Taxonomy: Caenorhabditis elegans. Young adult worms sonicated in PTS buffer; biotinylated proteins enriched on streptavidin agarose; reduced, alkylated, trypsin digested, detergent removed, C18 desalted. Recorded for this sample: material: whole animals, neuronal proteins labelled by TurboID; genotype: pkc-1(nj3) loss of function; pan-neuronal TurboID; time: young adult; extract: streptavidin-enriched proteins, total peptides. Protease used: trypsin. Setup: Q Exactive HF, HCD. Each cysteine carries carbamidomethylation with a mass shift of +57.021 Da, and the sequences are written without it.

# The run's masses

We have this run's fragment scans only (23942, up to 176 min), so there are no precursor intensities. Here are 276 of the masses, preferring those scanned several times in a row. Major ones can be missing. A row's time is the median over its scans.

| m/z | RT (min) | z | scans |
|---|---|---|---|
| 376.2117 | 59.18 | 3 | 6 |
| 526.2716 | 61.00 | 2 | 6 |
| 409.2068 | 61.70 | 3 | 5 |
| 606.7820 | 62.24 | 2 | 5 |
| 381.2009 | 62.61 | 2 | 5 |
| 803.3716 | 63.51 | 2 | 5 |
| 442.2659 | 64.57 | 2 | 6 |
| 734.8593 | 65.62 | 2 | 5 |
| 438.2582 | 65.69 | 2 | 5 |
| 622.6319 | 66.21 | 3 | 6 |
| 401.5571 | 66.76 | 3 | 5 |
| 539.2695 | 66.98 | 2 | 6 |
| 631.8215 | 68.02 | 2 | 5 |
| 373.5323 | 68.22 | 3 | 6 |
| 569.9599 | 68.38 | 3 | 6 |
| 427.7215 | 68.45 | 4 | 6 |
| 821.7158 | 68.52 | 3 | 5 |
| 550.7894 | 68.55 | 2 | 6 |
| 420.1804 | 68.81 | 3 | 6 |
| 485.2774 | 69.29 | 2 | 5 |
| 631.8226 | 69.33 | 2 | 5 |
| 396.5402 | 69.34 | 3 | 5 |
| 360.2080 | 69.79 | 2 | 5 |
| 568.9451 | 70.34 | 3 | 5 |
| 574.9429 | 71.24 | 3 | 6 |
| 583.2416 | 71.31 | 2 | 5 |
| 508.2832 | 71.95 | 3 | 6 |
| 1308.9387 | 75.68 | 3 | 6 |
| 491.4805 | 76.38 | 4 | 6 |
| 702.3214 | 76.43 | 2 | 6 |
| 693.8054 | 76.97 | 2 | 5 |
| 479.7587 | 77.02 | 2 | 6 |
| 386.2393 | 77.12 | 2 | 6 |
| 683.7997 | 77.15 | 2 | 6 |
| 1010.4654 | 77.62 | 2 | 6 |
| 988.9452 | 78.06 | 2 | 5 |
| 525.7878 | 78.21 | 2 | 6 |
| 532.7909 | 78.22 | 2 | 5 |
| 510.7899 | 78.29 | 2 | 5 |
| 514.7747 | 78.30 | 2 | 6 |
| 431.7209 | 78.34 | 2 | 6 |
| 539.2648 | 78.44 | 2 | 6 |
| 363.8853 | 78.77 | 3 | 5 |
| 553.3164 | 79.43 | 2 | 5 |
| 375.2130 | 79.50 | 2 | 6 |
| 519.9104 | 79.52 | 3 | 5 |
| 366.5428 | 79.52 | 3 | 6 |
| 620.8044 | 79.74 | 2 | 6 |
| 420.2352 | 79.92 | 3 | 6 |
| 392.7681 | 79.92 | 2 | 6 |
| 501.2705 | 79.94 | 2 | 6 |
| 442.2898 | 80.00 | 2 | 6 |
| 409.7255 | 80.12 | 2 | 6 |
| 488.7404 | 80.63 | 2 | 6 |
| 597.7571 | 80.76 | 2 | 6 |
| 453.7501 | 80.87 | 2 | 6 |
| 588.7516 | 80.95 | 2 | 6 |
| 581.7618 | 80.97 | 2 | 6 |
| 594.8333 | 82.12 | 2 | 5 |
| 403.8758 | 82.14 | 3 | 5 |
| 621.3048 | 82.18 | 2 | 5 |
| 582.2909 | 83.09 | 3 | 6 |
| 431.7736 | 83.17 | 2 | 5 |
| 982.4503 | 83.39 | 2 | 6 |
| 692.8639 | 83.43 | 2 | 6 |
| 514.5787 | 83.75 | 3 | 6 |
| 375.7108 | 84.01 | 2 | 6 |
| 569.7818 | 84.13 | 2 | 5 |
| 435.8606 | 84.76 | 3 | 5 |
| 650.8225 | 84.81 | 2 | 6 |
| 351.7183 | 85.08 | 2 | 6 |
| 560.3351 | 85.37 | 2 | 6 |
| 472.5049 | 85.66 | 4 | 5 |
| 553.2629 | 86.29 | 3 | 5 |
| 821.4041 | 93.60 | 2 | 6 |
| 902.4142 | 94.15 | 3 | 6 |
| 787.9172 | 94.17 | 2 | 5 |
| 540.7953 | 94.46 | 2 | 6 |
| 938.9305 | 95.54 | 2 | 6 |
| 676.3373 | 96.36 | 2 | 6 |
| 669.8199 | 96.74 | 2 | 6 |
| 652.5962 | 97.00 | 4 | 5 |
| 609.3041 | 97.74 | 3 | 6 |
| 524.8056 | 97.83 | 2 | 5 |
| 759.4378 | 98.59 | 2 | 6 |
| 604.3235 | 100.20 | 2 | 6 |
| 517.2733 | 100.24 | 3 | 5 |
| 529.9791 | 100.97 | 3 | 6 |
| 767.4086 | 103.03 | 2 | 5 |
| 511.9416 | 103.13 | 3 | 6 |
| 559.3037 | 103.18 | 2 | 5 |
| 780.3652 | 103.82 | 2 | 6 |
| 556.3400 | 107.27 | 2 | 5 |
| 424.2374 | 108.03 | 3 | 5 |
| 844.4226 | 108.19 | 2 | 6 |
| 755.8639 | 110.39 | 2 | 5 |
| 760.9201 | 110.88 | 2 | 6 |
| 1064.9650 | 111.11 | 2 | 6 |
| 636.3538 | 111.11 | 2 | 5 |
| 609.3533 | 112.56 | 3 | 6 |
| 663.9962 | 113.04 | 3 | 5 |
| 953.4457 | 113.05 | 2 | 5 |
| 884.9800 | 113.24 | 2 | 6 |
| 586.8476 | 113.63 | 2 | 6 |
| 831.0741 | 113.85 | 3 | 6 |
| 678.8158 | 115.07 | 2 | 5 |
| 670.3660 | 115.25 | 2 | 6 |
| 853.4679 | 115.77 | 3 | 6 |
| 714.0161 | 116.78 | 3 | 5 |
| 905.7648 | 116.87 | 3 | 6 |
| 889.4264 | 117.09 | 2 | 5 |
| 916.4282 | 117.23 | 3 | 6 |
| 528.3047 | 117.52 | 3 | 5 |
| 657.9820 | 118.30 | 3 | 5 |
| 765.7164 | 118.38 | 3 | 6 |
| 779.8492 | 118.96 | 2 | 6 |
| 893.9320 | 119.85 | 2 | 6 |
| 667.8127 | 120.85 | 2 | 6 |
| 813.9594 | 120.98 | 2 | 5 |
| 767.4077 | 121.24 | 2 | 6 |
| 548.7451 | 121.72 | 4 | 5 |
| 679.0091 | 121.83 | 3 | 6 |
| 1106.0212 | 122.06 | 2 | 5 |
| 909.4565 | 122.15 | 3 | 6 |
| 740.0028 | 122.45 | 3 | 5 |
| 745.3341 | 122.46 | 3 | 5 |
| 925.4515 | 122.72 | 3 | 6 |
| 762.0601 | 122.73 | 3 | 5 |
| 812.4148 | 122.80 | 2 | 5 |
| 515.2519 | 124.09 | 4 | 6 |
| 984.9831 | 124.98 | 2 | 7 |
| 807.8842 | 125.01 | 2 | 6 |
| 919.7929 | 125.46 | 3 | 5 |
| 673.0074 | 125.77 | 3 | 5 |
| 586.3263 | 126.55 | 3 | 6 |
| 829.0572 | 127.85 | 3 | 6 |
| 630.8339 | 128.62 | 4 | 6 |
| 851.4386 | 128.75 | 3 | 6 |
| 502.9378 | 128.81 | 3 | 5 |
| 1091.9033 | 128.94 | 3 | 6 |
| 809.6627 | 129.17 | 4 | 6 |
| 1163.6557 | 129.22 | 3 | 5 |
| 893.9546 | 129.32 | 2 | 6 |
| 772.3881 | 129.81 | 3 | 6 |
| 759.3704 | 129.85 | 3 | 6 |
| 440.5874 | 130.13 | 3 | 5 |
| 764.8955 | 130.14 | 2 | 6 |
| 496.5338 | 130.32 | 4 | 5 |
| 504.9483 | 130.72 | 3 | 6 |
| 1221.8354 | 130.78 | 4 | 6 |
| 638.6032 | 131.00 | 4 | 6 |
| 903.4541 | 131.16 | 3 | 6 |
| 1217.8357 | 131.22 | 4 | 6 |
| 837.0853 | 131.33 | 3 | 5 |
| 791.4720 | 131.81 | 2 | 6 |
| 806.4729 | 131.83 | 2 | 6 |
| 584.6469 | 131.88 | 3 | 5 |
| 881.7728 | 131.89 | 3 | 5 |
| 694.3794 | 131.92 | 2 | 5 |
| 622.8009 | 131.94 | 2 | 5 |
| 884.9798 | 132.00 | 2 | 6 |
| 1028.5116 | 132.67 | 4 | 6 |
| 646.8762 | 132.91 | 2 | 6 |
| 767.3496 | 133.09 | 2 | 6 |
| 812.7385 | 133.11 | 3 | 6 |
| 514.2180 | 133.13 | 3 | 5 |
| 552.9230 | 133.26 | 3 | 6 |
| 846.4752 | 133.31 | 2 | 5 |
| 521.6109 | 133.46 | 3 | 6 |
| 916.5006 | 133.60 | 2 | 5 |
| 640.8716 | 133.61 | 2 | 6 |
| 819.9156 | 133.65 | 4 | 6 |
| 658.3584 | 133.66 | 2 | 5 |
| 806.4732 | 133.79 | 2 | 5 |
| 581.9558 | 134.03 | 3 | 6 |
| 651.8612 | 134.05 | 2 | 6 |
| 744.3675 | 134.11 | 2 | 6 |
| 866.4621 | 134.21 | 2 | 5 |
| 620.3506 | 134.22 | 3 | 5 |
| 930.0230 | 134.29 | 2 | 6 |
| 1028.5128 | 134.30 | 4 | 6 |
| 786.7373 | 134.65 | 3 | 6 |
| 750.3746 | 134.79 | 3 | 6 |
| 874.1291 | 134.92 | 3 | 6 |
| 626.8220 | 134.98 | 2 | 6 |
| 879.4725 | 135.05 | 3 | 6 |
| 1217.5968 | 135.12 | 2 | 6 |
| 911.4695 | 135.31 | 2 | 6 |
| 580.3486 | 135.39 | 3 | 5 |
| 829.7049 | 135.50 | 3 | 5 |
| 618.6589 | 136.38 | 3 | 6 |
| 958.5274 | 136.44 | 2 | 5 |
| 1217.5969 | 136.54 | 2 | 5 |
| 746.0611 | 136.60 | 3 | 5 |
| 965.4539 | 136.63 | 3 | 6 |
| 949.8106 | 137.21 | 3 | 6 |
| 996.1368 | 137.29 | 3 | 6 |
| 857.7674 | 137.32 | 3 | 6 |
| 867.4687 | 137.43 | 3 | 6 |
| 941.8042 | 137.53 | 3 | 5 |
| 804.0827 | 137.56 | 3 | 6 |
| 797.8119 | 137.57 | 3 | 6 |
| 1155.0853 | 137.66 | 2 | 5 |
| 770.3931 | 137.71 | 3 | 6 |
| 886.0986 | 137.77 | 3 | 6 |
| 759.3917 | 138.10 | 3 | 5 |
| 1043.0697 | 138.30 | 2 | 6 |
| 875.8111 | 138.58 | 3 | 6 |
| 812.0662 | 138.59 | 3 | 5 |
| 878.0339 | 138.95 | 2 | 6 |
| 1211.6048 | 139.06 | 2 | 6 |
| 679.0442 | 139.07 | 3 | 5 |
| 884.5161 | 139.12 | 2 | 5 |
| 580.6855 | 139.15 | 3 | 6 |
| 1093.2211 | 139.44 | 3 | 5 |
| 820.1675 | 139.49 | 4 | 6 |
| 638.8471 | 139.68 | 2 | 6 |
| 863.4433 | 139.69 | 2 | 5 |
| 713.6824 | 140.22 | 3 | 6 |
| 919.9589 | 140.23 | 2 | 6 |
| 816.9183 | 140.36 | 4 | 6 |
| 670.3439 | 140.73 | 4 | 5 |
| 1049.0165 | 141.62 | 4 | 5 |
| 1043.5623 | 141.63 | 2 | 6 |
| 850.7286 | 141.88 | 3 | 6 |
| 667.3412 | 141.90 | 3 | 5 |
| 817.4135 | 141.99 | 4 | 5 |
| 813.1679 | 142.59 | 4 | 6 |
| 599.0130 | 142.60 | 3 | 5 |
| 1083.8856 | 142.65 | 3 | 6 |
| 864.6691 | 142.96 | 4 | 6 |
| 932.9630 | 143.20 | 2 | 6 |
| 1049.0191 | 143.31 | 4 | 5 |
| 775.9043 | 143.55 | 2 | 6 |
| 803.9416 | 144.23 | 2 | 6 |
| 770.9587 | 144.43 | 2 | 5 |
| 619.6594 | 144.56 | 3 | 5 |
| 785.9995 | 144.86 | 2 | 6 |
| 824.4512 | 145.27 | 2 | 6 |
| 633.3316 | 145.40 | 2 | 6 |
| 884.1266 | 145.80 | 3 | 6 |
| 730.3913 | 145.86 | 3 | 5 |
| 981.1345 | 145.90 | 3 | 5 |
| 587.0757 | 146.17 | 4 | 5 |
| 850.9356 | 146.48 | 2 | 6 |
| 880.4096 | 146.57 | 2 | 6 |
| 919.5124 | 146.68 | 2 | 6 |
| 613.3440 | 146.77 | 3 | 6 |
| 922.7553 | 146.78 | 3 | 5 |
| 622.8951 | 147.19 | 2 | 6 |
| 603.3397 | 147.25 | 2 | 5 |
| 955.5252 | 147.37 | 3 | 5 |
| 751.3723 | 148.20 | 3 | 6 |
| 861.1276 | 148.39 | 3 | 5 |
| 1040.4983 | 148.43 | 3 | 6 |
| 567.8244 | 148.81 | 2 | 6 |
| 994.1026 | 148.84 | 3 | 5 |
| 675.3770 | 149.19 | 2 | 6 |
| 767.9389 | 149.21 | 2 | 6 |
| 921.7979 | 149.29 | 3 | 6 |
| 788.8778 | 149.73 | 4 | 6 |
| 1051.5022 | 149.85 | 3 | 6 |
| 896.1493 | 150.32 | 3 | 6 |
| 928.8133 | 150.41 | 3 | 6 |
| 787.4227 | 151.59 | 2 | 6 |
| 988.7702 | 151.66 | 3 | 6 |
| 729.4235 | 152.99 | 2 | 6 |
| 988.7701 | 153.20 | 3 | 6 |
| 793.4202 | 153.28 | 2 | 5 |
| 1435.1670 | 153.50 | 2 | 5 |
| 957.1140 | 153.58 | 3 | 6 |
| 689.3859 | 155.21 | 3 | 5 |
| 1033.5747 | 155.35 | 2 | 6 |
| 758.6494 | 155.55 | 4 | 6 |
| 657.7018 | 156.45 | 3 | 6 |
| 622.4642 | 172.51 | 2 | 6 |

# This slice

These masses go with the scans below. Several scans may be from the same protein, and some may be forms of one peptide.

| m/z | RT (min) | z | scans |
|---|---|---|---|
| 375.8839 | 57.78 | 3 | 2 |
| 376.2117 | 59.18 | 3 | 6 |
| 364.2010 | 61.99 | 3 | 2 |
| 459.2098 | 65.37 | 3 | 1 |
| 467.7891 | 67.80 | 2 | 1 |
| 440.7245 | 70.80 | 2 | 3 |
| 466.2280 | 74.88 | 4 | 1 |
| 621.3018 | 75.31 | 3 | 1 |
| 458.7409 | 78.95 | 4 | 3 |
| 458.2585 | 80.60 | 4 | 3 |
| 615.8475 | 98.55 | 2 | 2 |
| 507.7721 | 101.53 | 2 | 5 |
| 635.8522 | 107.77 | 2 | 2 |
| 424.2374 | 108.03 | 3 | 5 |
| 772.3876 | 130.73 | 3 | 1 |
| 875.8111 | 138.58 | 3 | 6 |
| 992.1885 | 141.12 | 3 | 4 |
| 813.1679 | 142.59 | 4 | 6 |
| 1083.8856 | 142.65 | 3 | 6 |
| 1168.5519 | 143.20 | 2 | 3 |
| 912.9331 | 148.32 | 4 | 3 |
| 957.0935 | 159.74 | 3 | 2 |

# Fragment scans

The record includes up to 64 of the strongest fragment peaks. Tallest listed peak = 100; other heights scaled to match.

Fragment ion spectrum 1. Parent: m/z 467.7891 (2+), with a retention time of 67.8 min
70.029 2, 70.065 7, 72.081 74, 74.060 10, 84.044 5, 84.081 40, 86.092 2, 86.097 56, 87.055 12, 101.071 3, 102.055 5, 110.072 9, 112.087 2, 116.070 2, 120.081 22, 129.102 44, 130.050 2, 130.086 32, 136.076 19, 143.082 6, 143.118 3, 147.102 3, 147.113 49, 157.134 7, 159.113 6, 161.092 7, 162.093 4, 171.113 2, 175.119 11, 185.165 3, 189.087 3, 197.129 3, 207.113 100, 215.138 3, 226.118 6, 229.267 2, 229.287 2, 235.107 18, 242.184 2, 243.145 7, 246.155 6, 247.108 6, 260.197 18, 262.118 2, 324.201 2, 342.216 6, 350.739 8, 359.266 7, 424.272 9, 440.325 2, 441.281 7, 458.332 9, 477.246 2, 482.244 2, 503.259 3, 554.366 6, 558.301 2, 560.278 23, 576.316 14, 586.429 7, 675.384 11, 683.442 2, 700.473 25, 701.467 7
Best hit: SFNKVVLK (99%)
From: Acetyl-CoA carboxylase (pod-2, H2L0M0)
Peak assignments: 147.113 -> y1; 260.197 -> y2; 359.266 -> y3; 458.332 -> y4; 586.429 -> y5; 700.473 -> y6; 350.739 -> y6++; 424.272 -> y7++; 235.107 -> b2; 477.246 -> b4; 576.316 -> b5; 675.384 -> b6; 129.102 -> y1-H2O; 130.086 -> y1-NH3; 242.184 -> y2-H2O; 440.325 -> y4-H2O; 683.442 -> y6-NH3; 558.301 -> b5-H2O; 207.113 -> a2; 243.145 -> internal-NK; 262.118 -> internal-FN; 342.216 -> internal-NKV; 441.281 -> internal-NKVV; 72.081 -> imm(V); 84.081 -> imm(K-NH3); 86.097 -> imm(L/I); 87.055 -> imm(N); 120.081 -> imm(F)

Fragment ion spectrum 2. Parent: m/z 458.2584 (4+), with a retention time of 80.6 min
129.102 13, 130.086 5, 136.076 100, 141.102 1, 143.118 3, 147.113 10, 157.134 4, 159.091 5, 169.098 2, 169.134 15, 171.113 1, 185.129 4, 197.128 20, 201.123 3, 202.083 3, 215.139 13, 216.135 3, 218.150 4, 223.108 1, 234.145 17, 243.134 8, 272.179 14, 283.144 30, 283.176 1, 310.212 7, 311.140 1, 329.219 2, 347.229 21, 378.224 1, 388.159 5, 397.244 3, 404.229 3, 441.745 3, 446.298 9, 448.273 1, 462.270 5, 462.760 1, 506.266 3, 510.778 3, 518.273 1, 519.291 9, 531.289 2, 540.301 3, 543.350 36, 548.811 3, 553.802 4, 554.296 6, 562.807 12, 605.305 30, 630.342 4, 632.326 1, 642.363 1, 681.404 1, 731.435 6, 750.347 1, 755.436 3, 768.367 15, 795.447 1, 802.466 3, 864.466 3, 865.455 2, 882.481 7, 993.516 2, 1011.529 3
Best hit: LEKDRLPANSYPVLSK (99%)
From: Acetyl-CoA carboxylase (pod-2, H2L0M0)
Peak assignments: 147.113 -> y1; 234.145 -> y2; 347.229 -> y3; 446.298 -> y4; 543.350 -> y5; 272.179 -> y5++; 243.134 -> b2; 642.363 -> b5; 755.436 -> b6; 378.224 -> b6++; 462.270 -> b8++; 519.291 -> b9++; 562.807 -> b10++; 129.102 -> y1-H2O; 130.086 -> y1-NH3; 216.135 -> y2-H2O; 329.219 -> y3-H2O; 510.778 -> b9-NH3++; 553.802 -> b10-H2O++; 554.296 -> b10-NH3++; 215.139 -> a2; 141.102 -> internal-PA-CO; 169.098 -> internal-PA; 169.134 -> internal-PV-CO; 197.128 -> internal-PV; 201.123 -> internal-LS; 202.083 -> internal-NS; 310.212 -> internal-PVL; 397.244 -> internal-PVLS; 136.076 -> imm(Y)

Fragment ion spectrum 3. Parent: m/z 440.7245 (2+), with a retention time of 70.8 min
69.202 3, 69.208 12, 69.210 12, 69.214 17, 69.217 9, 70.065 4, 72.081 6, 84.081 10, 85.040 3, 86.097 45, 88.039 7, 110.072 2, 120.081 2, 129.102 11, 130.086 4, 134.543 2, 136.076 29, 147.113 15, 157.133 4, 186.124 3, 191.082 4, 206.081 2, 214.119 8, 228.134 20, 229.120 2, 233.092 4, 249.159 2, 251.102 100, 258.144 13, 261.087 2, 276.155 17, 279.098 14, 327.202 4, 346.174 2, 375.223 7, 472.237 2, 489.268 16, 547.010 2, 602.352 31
Best hit: DYINVEK (99%)
From: Acetyl-CoA carboxylase (pod-2, H2L0M0)
Peak assignments: 147.113 -> y1; 276.155 -> y2; 375.223 -> y3; 489.268 -> y4; 602.352 -> y5; 279.098 -> b2; 129.102 -> y1-H2O; 130.086 -> y1-NH3; 258.144 -> y2-H2O; 472.237 -> y4-NH3; 261.087 -> b2-H2O; 88.039 -> a1; 251.102 -> a2; 186.124 -> internal-NV-CO; 214.119 -> internal-NV; 228.134 -> internal-IN; 229.120 -> internal-VE; 327.202 -> internal-INV; 72.081 -> imm(V); 84.081 -> imm(K-NH3); 86.097 -> imm(L/I); 136.076 -> imm(Y)

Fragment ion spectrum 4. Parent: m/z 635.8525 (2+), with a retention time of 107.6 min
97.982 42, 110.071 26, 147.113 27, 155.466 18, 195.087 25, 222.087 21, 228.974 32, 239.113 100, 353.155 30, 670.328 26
Best hit: THNIGFPLMIK (90%)
From: Acetyl-CoA carboxylase (pod-2, H2L0M0)
Peak assignments: 147.113 -> y1; 239.113 -> b2; 353.155 -> b3; 670.328 -> b6; 110.071 -> imm(H)

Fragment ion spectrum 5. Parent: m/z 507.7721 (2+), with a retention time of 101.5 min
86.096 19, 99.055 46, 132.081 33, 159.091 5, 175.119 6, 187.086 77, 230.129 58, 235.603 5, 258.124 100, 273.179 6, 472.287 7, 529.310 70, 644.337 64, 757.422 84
Best hit: AWLDGPLSR (99%)
From: Acetyl-CoA carboxylase (pod-2, H2L0M0)
Peak assignments: 175.119 -> y1; 472.287 -> y4; 529.310 -> y5; 644.337 -> y6; 757.422 -> y7; 258.124 -> b2; 230.129 -> a2; 86.096 -> imm(L/I); 159.091 -> imm(W)

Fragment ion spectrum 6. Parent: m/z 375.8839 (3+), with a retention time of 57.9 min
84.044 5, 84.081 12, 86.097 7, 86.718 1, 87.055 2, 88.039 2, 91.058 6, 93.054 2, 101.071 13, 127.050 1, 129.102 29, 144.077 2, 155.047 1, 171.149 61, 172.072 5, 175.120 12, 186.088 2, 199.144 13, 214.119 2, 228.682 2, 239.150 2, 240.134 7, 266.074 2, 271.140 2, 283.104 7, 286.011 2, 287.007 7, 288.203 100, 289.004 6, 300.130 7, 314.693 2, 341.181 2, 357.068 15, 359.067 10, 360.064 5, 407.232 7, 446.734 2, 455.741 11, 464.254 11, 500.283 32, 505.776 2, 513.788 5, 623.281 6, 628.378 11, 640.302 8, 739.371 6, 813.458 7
Best hit: VVNGQKPDIR (99%)
From: Acetyl-CoA carboxylase (pod-2, H2L0M0)
Peak assignments: 175.120 -> y1; 288.203 -> y2; 500.283 -> y4; 628.378 -> y5; 314.693 -> y5++; 813.458 -> y7; 407.232 -> y7++; 464.254 -> y8++; 513.788 -> y9++; 199.144 -> b2; 455.741 -> y8-NH3++; 171.149 -> a2; 144.077 -> internal-NG-CO; 172.072 -> internal-NG; 186.088 -> internal-GQ; 214.119 -> internal-VN; 271.140 -> internal-VNG; 300.130 -> internal-NGQ; 341.181 -> internal-KPD; 84.044 -> imm(Q-NH3); 84.081 -> imm(K-NH3); 86.097 -> imm(L/I); 87.055 -> imm(N); 88.039 -> imm(D); 101.071 -> imm(Q)

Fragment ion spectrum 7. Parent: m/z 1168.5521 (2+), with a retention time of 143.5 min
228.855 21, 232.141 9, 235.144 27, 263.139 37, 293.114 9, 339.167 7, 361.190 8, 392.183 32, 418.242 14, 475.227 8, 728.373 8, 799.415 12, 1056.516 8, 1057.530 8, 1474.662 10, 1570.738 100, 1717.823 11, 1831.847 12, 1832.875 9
Best hit: VYEINFPSSQDAWAYFSVGR (99%)
From: Acetyl-CoA carboxylase (pod-2, H2L0M0)
Peak assignments: 232.141 -> y2; 418.242 -> y4; 728.373 -> y6; 799.415 -> y7; 1056.516 -> y9; 1570.738 -> y14; 1717.823 -> y15; 1831.847 -> y16; 263.139 -> b2; 392.183 -> b3; 235.144 -> a2; 293.114 -> internal-YE

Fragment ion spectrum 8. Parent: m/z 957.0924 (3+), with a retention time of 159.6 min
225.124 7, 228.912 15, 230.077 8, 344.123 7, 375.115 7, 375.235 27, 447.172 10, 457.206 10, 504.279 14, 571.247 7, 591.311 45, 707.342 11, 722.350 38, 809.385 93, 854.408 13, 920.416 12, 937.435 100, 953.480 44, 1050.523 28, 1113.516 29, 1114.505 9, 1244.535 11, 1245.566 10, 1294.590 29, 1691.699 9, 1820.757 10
Best hit: NDNLIHFVCMTTEDEIQSMSESLR (90%)
From: Acetyl-CoA carboxylase (pod-2, H2L0M0)
Peak assignments: 375.235 -> y3; 504.279 -> y4; 591.311 -> y5; 722.350 -> y6; 809.385 -> y7; 937.435 -> y8; 1050.523 -> y9; 1294.590 -> y11; 230.077 -> b2; 344.123 -> b3; 457.206 -> b4; 707.342 -> b6; 854.408 -> b7; 953.480 -> b8; 1113.516 -> b9; 1244.535 -> b10; 920.416 -> y8-NH3; 447.172 -> internal-TTED

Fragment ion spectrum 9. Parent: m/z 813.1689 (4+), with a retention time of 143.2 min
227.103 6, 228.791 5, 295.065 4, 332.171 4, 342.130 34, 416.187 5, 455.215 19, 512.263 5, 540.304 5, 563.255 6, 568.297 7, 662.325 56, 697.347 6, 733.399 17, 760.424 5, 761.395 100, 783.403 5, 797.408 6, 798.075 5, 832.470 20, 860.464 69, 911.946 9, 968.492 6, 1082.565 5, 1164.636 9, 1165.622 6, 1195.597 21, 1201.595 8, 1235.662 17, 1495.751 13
Best hit: SRGDFVVVPEDLLEQACVANYKEGLEALK (90%)
From: Acetyl-CoA carboxylase (pod-2, H2L0M0)
Peak assignments: 1164.636 -> y10; 1235.662 -> y11; 783.403 -> y14++; 911.946 -> y16++; 968.492 -> y17++; 1082.565 -> y19++; 1195.597 -> y21++; 797.408 -> y21+++; 416.187 -> b4; 563.255 -> b5; 662.325 -> b6; 761.395 -> b7; 860.464 -> b8; 1201.595 -> b11; 1495.751 -> b27++; 733.399 -> a7; 832.470 -> a8; 227.103 -> internal-PE; 342.130 -> internal-PED; 455.215 -> internal-PEDL; 568.297 -> internal-PEDLL

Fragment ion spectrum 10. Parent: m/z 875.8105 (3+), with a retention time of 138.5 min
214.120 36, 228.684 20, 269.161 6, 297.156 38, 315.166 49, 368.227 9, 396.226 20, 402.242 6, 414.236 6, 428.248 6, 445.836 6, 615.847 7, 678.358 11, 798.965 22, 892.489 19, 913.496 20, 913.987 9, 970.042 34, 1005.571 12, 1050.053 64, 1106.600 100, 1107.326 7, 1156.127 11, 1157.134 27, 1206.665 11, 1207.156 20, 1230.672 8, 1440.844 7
Best hit: VNTVLCLNDRPLPQLTIFEQVR (99%)
From: Acetyl-CoA carboxylase (pod-2, H2L0M0)
Peak assignments: 402.242 -> y3; 678.358 -> y5; 396.226 -> y6++; 892.489 -> y7; 1005.571 -> y8; 1230.672 -> y10; 615.847 -> y10++; 1440.844 -> y12; 798.965 -> y13++; 913.496 -> y15++; 970.042 -> y16++; 1050.053 -> y17++; 1106.600 -> y18++; 1156.127 -> y19++; 1206.665 -> y20++; 214.120 -> b2; 315.166 -> b3; 414.236 -> b4; 297.156 -> b3-H2O; 428.248 -> internal-NTVL

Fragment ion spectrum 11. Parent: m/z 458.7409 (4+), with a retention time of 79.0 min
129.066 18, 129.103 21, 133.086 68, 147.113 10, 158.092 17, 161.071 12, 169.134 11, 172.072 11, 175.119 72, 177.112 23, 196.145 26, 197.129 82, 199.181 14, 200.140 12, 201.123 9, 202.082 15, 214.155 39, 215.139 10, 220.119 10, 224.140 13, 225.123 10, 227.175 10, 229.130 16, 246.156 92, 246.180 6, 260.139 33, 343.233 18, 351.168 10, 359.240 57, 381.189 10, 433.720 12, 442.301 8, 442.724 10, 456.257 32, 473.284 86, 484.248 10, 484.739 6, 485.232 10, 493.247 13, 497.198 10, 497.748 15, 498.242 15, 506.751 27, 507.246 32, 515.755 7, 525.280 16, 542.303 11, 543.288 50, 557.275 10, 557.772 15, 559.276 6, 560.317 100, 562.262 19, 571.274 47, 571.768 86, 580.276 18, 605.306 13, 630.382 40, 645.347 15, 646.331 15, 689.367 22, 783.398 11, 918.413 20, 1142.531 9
Best hit: QIGNLHHTEEISNLAR (90%)
From: Acetyl-CoA carboxylase (pod-2, H2L0M0)
Peak assignments: 175.119 -> y1; 246.156 -> y2; 359.240 -> y3; 473.284 -> y4; 560.317 -> y5; 515.755 -> b9++; 580.276 -> b10++; 158.092 -> y1-NH3; 229.130 -> y2-NH3; 456.257 -> y4-NH3; 542.303 -> y5-H2O; 543.288 -> y5-NH3; 224.140 -> b2-H2O; 225.123 -> b2-NH3; 645.347 -> b6-H2O; 646.331 -> b6-NH3; 783.398 -> b7-NH3; 442.724 -> b8-NH3++; 506.751 -> b9-H2O++; 507.246 -> b9-NH3++; 1142.531 -> b10-NH3; 571.274 -> b10-H2O++; 571.768 -> b10-NH3++; 214.155 -> a2; 172.072 -> internal-GN; 201.123 -> internal-IS; 202.082 -> internal-SN; 497.198 -> internal-HTEE

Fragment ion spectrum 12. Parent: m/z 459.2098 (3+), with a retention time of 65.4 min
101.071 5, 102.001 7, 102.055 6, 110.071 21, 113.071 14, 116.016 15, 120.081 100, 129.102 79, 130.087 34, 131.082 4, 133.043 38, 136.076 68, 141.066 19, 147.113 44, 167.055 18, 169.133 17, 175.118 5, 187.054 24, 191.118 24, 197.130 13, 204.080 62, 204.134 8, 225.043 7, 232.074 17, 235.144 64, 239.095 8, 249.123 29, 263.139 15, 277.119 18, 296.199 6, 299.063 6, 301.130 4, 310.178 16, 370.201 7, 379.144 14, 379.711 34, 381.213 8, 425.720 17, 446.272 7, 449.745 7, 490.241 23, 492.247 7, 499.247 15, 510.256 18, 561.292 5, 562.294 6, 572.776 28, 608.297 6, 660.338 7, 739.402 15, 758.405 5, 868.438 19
Best hit: CAFEETKEAYK (99%)
From: Acetyl-CoA carboxylase (pod-2, H2L0M0)
Peak assignments: 147.113 -> y1; 310.178 -> y2; 381.213 -> y3; 510.256 -> y4; 739.402 -> y6; 370.201 -> y6++; 868.438 -> y7; 499.247 -> y8++; 572.776 -> y9++; 608.297 -> y10++; 232.074 -> b2; 379.144 -> b3; 129.102 -> y1-H2O; 130.087 -> y1-NH3; 492.247 -> y4-H2O; 425.720 -> y7-H2O++; 490.241 -> y8-H2O++; 133.043 -> a1; 204.080 -> a2; 249.123 -> internal-FE-CO; 277.119 -> internal-FE; 102.055 -> imm(E); 120.081 -> imm(F); 136.076 -> imm(Y)

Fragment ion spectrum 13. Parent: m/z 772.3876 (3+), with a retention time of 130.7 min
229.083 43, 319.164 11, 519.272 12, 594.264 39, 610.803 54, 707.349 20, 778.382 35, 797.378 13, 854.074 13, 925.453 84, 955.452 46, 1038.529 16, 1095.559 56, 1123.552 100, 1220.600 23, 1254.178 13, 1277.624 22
Best hit: LNDHNIAFIGPPASAMFSLGDK (99%)
From: Acetyl-CoA carboxylase (pod-2, H2L0M0)
Peak assignments: 319.164 -> y3; 519.272 -> y5; 797.378 -> y7; 955.452 -> y9; 1123.552 -> y11; 1220.600 -> y12; 610.803 -> y12++; 1277.624 -> y13; 594.264 -> b5; 707.349 -> b6; 778.382 -> b7; 925.453 -> b8; 1038.529 -> b9; 1095.559 -> b10

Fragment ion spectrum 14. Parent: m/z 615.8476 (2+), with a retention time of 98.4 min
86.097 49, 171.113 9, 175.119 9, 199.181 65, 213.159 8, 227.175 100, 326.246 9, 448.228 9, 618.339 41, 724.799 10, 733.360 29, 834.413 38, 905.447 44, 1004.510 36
Best hit: ILVANNGLAAM(ox)K (90%)
From: a variant or close relative of Acetyl-CoA carboxylase (pod-2, H2L0M0)
Peak assignments: 834.413 -> y8; 905.447 -> y9; 1004.510 -> y10; 227.175 -> b2; 326.246 -> b3; 199.181 -> a2; 171.113 -> internal-VA; 213.159 -> internal-LV; 86.097 -> imm(L/I)

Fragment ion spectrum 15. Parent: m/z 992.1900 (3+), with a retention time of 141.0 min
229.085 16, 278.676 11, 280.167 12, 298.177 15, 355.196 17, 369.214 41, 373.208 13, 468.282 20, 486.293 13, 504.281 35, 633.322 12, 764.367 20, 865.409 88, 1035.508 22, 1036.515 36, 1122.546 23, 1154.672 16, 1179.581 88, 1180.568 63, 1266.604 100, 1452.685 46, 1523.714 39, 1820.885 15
Best hit: IASTIIAQTVGVPTVAWSGSGITMESIER (90%)
From: Acetyl-CoA carboxylase (pod-2, H2L0M0)
Peak assignments: 504.281 -> y4; 633.322 -> y5; 764.367 -> y6; 865.409 -> y7; 1035.508 -> y9; 1122.546 -> y10; 1179.581 -> y11; 1266.604 -> y12; 1452.685 -> y13; 1523.714 -> y14; 1820.885 -> y17; 373.208 -> b4; 486.293 -> b5; 1154.672 -> b12; 355.196 -> b4-H2O; 468.282 -> b5-H2O; 280.167 -> internal-VPT-H2O; 298.177 -> internal-VPT; 369.214 -> internal-PTVA

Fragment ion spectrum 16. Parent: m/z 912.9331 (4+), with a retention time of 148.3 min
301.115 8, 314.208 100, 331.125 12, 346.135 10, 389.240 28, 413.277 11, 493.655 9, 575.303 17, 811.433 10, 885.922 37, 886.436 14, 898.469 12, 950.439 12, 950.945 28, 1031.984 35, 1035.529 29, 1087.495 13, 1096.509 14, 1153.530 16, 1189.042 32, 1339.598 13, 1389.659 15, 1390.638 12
Best hit: TIVVSGNSLTNDAADQYESMEQFIHSHVADIEK (90%)
From: Acetyl-CoA carboxylase (pod-2, H2L0M0)
Peak assignments: 389.240 -> y3; 575.303 -> y5; 811.433 -> y7; 898.469 -> y8; 1035.529 -> y9; 885.922 -> y15++; 950.439 -> y16++; 1031.984 -> y17++; 1153.530 -> y19++; 1189.042 -> y20++; 314.208 -> b3; 413.277 -> b4; 1087.495 -> b30+++; 301.115 -> internal-NDA; 331.125 -> internal-TND; 346.135 -> internal-SGNS

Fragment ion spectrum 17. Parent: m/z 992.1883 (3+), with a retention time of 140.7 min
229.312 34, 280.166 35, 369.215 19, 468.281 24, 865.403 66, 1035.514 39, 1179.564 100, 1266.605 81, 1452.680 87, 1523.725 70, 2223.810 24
Same precursor as scan 15 and at about the same time. The peaks in common include that scan's y7, y9, y11, y12, y13 and y14.
Best hit: IASTIIAQTVGVPTVAWSGSGITMESIER (60%) / something unlisted (40%)
From: Acetyl-CoA carboxylase (pod-2, H2L0M0), if the peptide is right
Peak assignments: 865.403 -> y7; 1035.514 -> y9; 1179.564 -> y11; 1266.605 -> y12; 1452.680 -> y13; 1523.725 -> y14; 468.281 -> b5-H2O; 369.215 -> internal-PTVA

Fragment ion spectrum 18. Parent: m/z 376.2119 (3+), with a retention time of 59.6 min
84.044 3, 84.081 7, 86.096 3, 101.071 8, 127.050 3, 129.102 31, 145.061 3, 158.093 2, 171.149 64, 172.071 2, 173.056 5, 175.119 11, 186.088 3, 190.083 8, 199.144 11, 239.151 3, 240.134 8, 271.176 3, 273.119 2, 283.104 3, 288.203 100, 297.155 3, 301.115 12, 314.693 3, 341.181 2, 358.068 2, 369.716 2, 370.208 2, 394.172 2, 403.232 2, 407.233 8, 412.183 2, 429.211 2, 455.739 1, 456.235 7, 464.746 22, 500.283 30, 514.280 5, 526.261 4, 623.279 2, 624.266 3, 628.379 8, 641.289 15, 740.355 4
Relative to scan 6, this peptide measures about 0.98 Da heavier. The peaks in common include that scan's b2, y1, y2, y4, y5, y5++ and y7++. Moved by the same mass, divided by the ion's charge: that scan's y8++ to 464.746, y9++ to 514.280.
Best hit: VVN(deam)GQKPDIR (99%)
From: Acetyl-CoA carboxylase (pod-2, H2L0M0)
Peak assignments: 175.119 -> y1; 288.203 -> y2; 403.232 -> y3; 500.283 -> y4; 628.379 -> y5; 314.693 -> y5++; 407.233 -> y7++; 464.746 -> y8++; 514.280 -> y9++; 199.144 -> b2; 158.093 -> y1-NH3; 271.176 -> y2-NH3; 369.716 -> y6-H2O++; 455.739 -> y8-H2O++; 456.235 -> y8-NH3++; 171.149 -> a2; 370.208 -> parent-H2O+++; 145.061 -> internal-N(deam)G-CO; 173.056 -> internal-N(deam)G; 186.088 -> internal-GQ; 301.115 -> internal-N(deam)GQ; 341.181 -> internal-KPD; 429.211 -> internal-N(deam)GQK; 84.044 -> imm(Q-NH3); 84.081 -> imm(K-NH3); 86.096 -> imm(L/I); 101.071 -> imm(Q)

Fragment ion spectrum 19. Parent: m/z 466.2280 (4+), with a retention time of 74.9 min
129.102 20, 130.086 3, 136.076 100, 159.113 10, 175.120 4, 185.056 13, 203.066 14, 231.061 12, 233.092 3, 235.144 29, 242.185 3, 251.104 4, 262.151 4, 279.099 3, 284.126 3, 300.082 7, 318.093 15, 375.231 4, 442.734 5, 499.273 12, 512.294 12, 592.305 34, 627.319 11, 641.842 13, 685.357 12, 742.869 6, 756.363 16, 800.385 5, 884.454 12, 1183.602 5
Best hit: VYDDSVGEIKEDHLSR (99%)
From: Acetyl-CoA carboxylase (pod-2, H2L0M0)
Peak assignments: 175.120 -> y1; 262.151 -> y2; 375.231 -> y3; 512.294 -> y4; 627.319 -> y5; 756.363 -> y6; 884.454 -> y7; 442.734 -> y7++; 499.273 -> y8++; 1183.602 -> y10; 592.305 -> y10++; 641.842 -> y11++; 685.357 -> y12++; 742.869 -> y13++; 800.385 -> y14++; 235.144 -> a2; 185.056 -> internal-DS-H2O; 203.066 -> internal-DS; 231.061 -> internal-DD; 242.185 -> internal-IK; 251.104 -> internal-YD-CO; 279.099 -> internal-YD; 300.082 -> internal-DDS-H2O; 318.093 -> internal-DDS; 136.076 -> imm(Y)

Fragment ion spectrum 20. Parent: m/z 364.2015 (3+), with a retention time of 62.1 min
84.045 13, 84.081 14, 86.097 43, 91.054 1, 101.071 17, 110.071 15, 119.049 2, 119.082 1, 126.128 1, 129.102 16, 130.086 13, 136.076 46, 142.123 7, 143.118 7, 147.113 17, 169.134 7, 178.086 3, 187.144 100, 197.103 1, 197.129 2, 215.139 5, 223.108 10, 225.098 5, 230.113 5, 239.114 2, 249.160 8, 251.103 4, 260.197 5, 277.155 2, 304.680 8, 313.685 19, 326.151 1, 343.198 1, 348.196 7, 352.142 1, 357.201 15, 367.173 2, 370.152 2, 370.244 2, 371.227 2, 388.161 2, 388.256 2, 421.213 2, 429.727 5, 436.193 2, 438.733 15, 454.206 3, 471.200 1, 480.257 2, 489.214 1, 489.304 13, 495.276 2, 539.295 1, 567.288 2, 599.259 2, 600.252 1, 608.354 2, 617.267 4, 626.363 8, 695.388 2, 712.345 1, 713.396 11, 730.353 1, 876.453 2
Best hit: TIYSHTQIK (99%)
From: Acetyl-CoA carboxylase (pod-2, H2L0M0)
Peak assignments: 147.113 -> y1; 260.197 -> y2; 388.256 -> y3; 489.304 -> y4; 626.363 -> y5; 313.685 -> y5++; 713.396 -> y6; 357.201 -> y6++; 876.453 -> y7; 438.733 -> y7++; 495.276 -> y8++; 215.139 -> b2; 129.102 -> y1-H2O; 130.086 -> y1-NH3; 370.244 -> y3-H2O; 371.227 -> y3-NH3; 608.354 -> y5-H2O; 304.680 -> y5-H2O++; 695.388 -> y6-H2O; 348.196 -> y6-H2O++; 429.727 -> y7-H2O++; 197.129 -> b2-H2O; 187.144 -> a2; 197.103 -> internal-SH-CO; 223.108 -> internal-YS-CO; 225.098 -> internal-SH; 230.113 -> internal-TQ; 239.114 -> internal-HT; 249.160 -> internal-IY-CO; 251.103 -> internal-YS; 277.155 -> internal-IY; 343.198 -> internal-TQI; 367.173 -> internal-HTQ; 370.152 -> internal-YSH-H2O; 388.161 -> internal-YSH; 454.206 -> internal-SHTQ; 480.257 -> internal-HTQI; 84.045 -> imm(Q-NH3); 84.081 -> imm(K-NH3); 86.097 -> imm(L/I); 101.071 -> imm(Q); 110.071 -> imm(H); 136.076 -> imm(Y)

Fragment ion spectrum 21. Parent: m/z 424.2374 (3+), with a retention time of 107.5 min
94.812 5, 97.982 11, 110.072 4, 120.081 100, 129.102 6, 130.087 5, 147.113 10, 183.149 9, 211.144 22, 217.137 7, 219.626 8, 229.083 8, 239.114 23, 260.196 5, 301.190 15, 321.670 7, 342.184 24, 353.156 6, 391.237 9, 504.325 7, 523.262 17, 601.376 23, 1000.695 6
Same neutral mass as scan 4, in a different charge state and at about the same time. The peaks in common include scan 4's b2, b3 and y1.
Best hit: THNIGFPLMIK (99%)
From: Acetyl-CoA carboxylase (pod-2, H2L0M0)
Peak assignments: 147.113 -> y1; 260.196 -> y2; 391.237 -> y3; 504.325 -> y4; 601.376 -> y5; 301.190 -> y5++; 239.114 -> b2; 353.156 -> b3; 523.262 -> b5; 129.102 -> y1-H2O; 130.087 -> y1-NH3; 183.149 -> internal-PL-CO; 211.144 -> internal-PL; 342.184 -> internal-PLM; 110.072 -> imm(H); 120.081 -> imm(F)

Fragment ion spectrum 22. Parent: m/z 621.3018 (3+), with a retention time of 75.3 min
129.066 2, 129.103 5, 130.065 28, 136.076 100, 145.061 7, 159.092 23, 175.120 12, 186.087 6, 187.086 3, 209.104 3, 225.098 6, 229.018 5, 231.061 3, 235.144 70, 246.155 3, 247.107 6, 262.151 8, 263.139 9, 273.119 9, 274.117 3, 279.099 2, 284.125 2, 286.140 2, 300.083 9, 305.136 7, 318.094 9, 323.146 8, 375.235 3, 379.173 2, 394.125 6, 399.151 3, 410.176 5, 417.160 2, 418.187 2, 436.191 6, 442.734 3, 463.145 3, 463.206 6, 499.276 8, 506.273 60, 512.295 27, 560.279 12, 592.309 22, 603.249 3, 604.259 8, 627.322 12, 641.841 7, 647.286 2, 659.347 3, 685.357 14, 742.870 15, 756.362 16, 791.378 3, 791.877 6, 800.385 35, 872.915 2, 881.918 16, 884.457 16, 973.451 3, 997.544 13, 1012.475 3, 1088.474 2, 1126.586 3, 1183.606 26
Same neutral mass as scan 19, in a different charge state and at about the same time. Recurring here: that scan's y7++, y8++, y10, y10++, y11++, y12++, y13++ and y14++.
Best hit: VYDDSVGEIKEDHLSR (99%)
From: Acetyl-CoA carboxylase (pod-2, H2L0M0)
Peak assignments: 175.120 -> y1; 262.151 -> y2; 375.235 -> y3; 512.295 -> y4; 627.322 -> y5; 756.362 -> y6; 884.457 -> y7; 442.734 -> y7++; 997.544 -> y8; 499.276 -> y8++; 1126.586 -> y9; 1183.606 -> y10; 592.309 -> y10++; 641.841 -> y11++; 685.357 -> y12++; 742.870 -> y13++; 800.385 -> y14++; 881.918 -> y15++; 263.139 -> b2; 791.378 -> y14-H2O++; 872.915 -> y15-H2O++; 791.877 -> b14-H2O++; 235.144 -> a2; 231.061 -> internal-DD; 279.099 -> internal-YD; 286.140 -> internal-VGE; 300.083 -> internal-DDS-H2O; 318.094 -> internal-DDS; 394.125 -> internal-YDD; 417.160 -> internal-DDSV; 136.076 -> imm(Y)

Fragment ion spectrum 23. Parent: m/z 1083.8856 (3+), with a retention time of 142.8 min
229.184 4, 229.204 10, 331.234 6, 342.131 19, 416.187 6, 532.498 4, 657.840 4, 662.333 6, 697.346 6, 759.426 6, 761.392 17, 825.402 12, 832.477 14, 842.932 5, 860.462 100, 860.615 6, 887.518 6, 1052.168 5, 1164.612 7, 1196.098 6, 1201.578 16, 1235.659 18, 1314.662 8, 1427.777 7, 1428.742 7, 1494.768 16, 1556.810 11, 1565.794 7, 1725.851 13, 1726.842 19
The same neutral mass as scan 9, in a different charge state and at about the same time. Recurring here: that scan's b4, b6, b7, b8, b11, y10 and y11.
Best hit: SRGDFVVVPEDLLEQACVANYKEGLEALK (99%)
From: Acetyl-CoA carboxylase (pod-2, H2L0M0)
Peak assignments: 331.234 -> y3; 759.426 -> y7; 887.518 -> y8; 1164.612 -> y10; 1235.659 -> y11; 1494.768 -> y13; 1565.794 -> y14; 416.187 -> b4; 662.333 -> b6; 761.392 -> b7; 860.462 -> b8; 1201.578 -> b11; 1314.662 -> b12; 657.840 -> b12++; 1427.777 -> b13; 1556.810 -> b14; 842.932 -> b15++; 342.131 -> internal-PED

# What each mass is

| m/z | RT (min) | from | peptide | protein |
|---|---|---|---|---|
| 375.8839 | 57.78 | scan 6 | VVNGQKPDIR | pod-2 |
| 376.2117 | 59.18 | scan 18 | VVN(deam)GQKPDIR | pod-2 |
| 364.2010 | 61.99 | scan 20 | TIYSHTQIK | pod-2 |
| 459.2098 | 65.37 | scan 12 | CAFEETKEAYK | pod-2 |
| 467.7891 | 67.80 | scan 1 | SFNKVVLK | pod-2 |
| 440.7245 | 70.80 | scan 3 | DYINVEK | pod-2 |
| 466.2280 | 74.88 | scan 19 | VYDDSVGEIKEDHLSR | pod-2 |
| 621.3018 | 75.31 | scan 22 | VYDDSVGEIKEDHLSR | pod-2 |
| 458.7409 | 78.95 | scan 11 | QIGNLHHTEEISNLAR | pod-2 |
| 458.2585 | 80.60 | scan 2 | LEKDRLPANSYPVLSK | pod-2 |
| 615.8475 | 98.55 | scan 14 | ILVANNGLAAM(ox)K | a variant or close relative of pod-2 |
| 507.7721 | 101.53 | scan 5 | AWLDGPLSR | pod-2 |
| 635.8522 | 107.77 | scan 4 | THNIGFPLMIK | pod-2 |
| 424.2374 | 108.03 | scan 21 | THNIGFPLMIK | pod-2 |
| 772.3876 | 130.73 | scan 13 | LNDHNIAFIGPPASAMFSLGDK | pod-2 |
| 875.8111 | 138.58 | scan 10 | VNTVLCLNDRPLPQLTIFEQVR | pod-2 |
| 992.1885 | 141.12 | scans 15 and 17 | IASTIIAQTVGVPTVAWSGSGITMESIER | pod-2 |
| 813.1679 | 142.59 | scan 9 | SRGDFVVVPEDLLEQACVANYKEGLEALK | pod-2 |
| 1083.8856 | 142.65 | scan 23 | SRGDFVVVPEDLLEQACVANYKEGLEALK | pod-2 |
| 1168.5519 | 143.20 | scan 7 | VYEINFPSSQDAWAYFSVGR | pod-2 |
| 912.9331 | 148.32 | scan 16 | TIVVSGNSLTNDAADQYESMEQFIHSHVADIEK | pod-2 |
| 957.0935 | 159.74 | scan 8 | NDNLIHFVCMTTEDEIQSMSESLR | pod-2 |

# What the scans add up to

- Scans 1, 2, 3, 4, 5, 6, 7, 8, 9, 10, 11, 12, 13, 14, 15, 16, 18, 19, 20, 21, 22 and 23: 18 peptides of Acetyl-CoA carboxylase (pod-2, H2L0M0) or of its close relatives. Scan 17 may belong here too.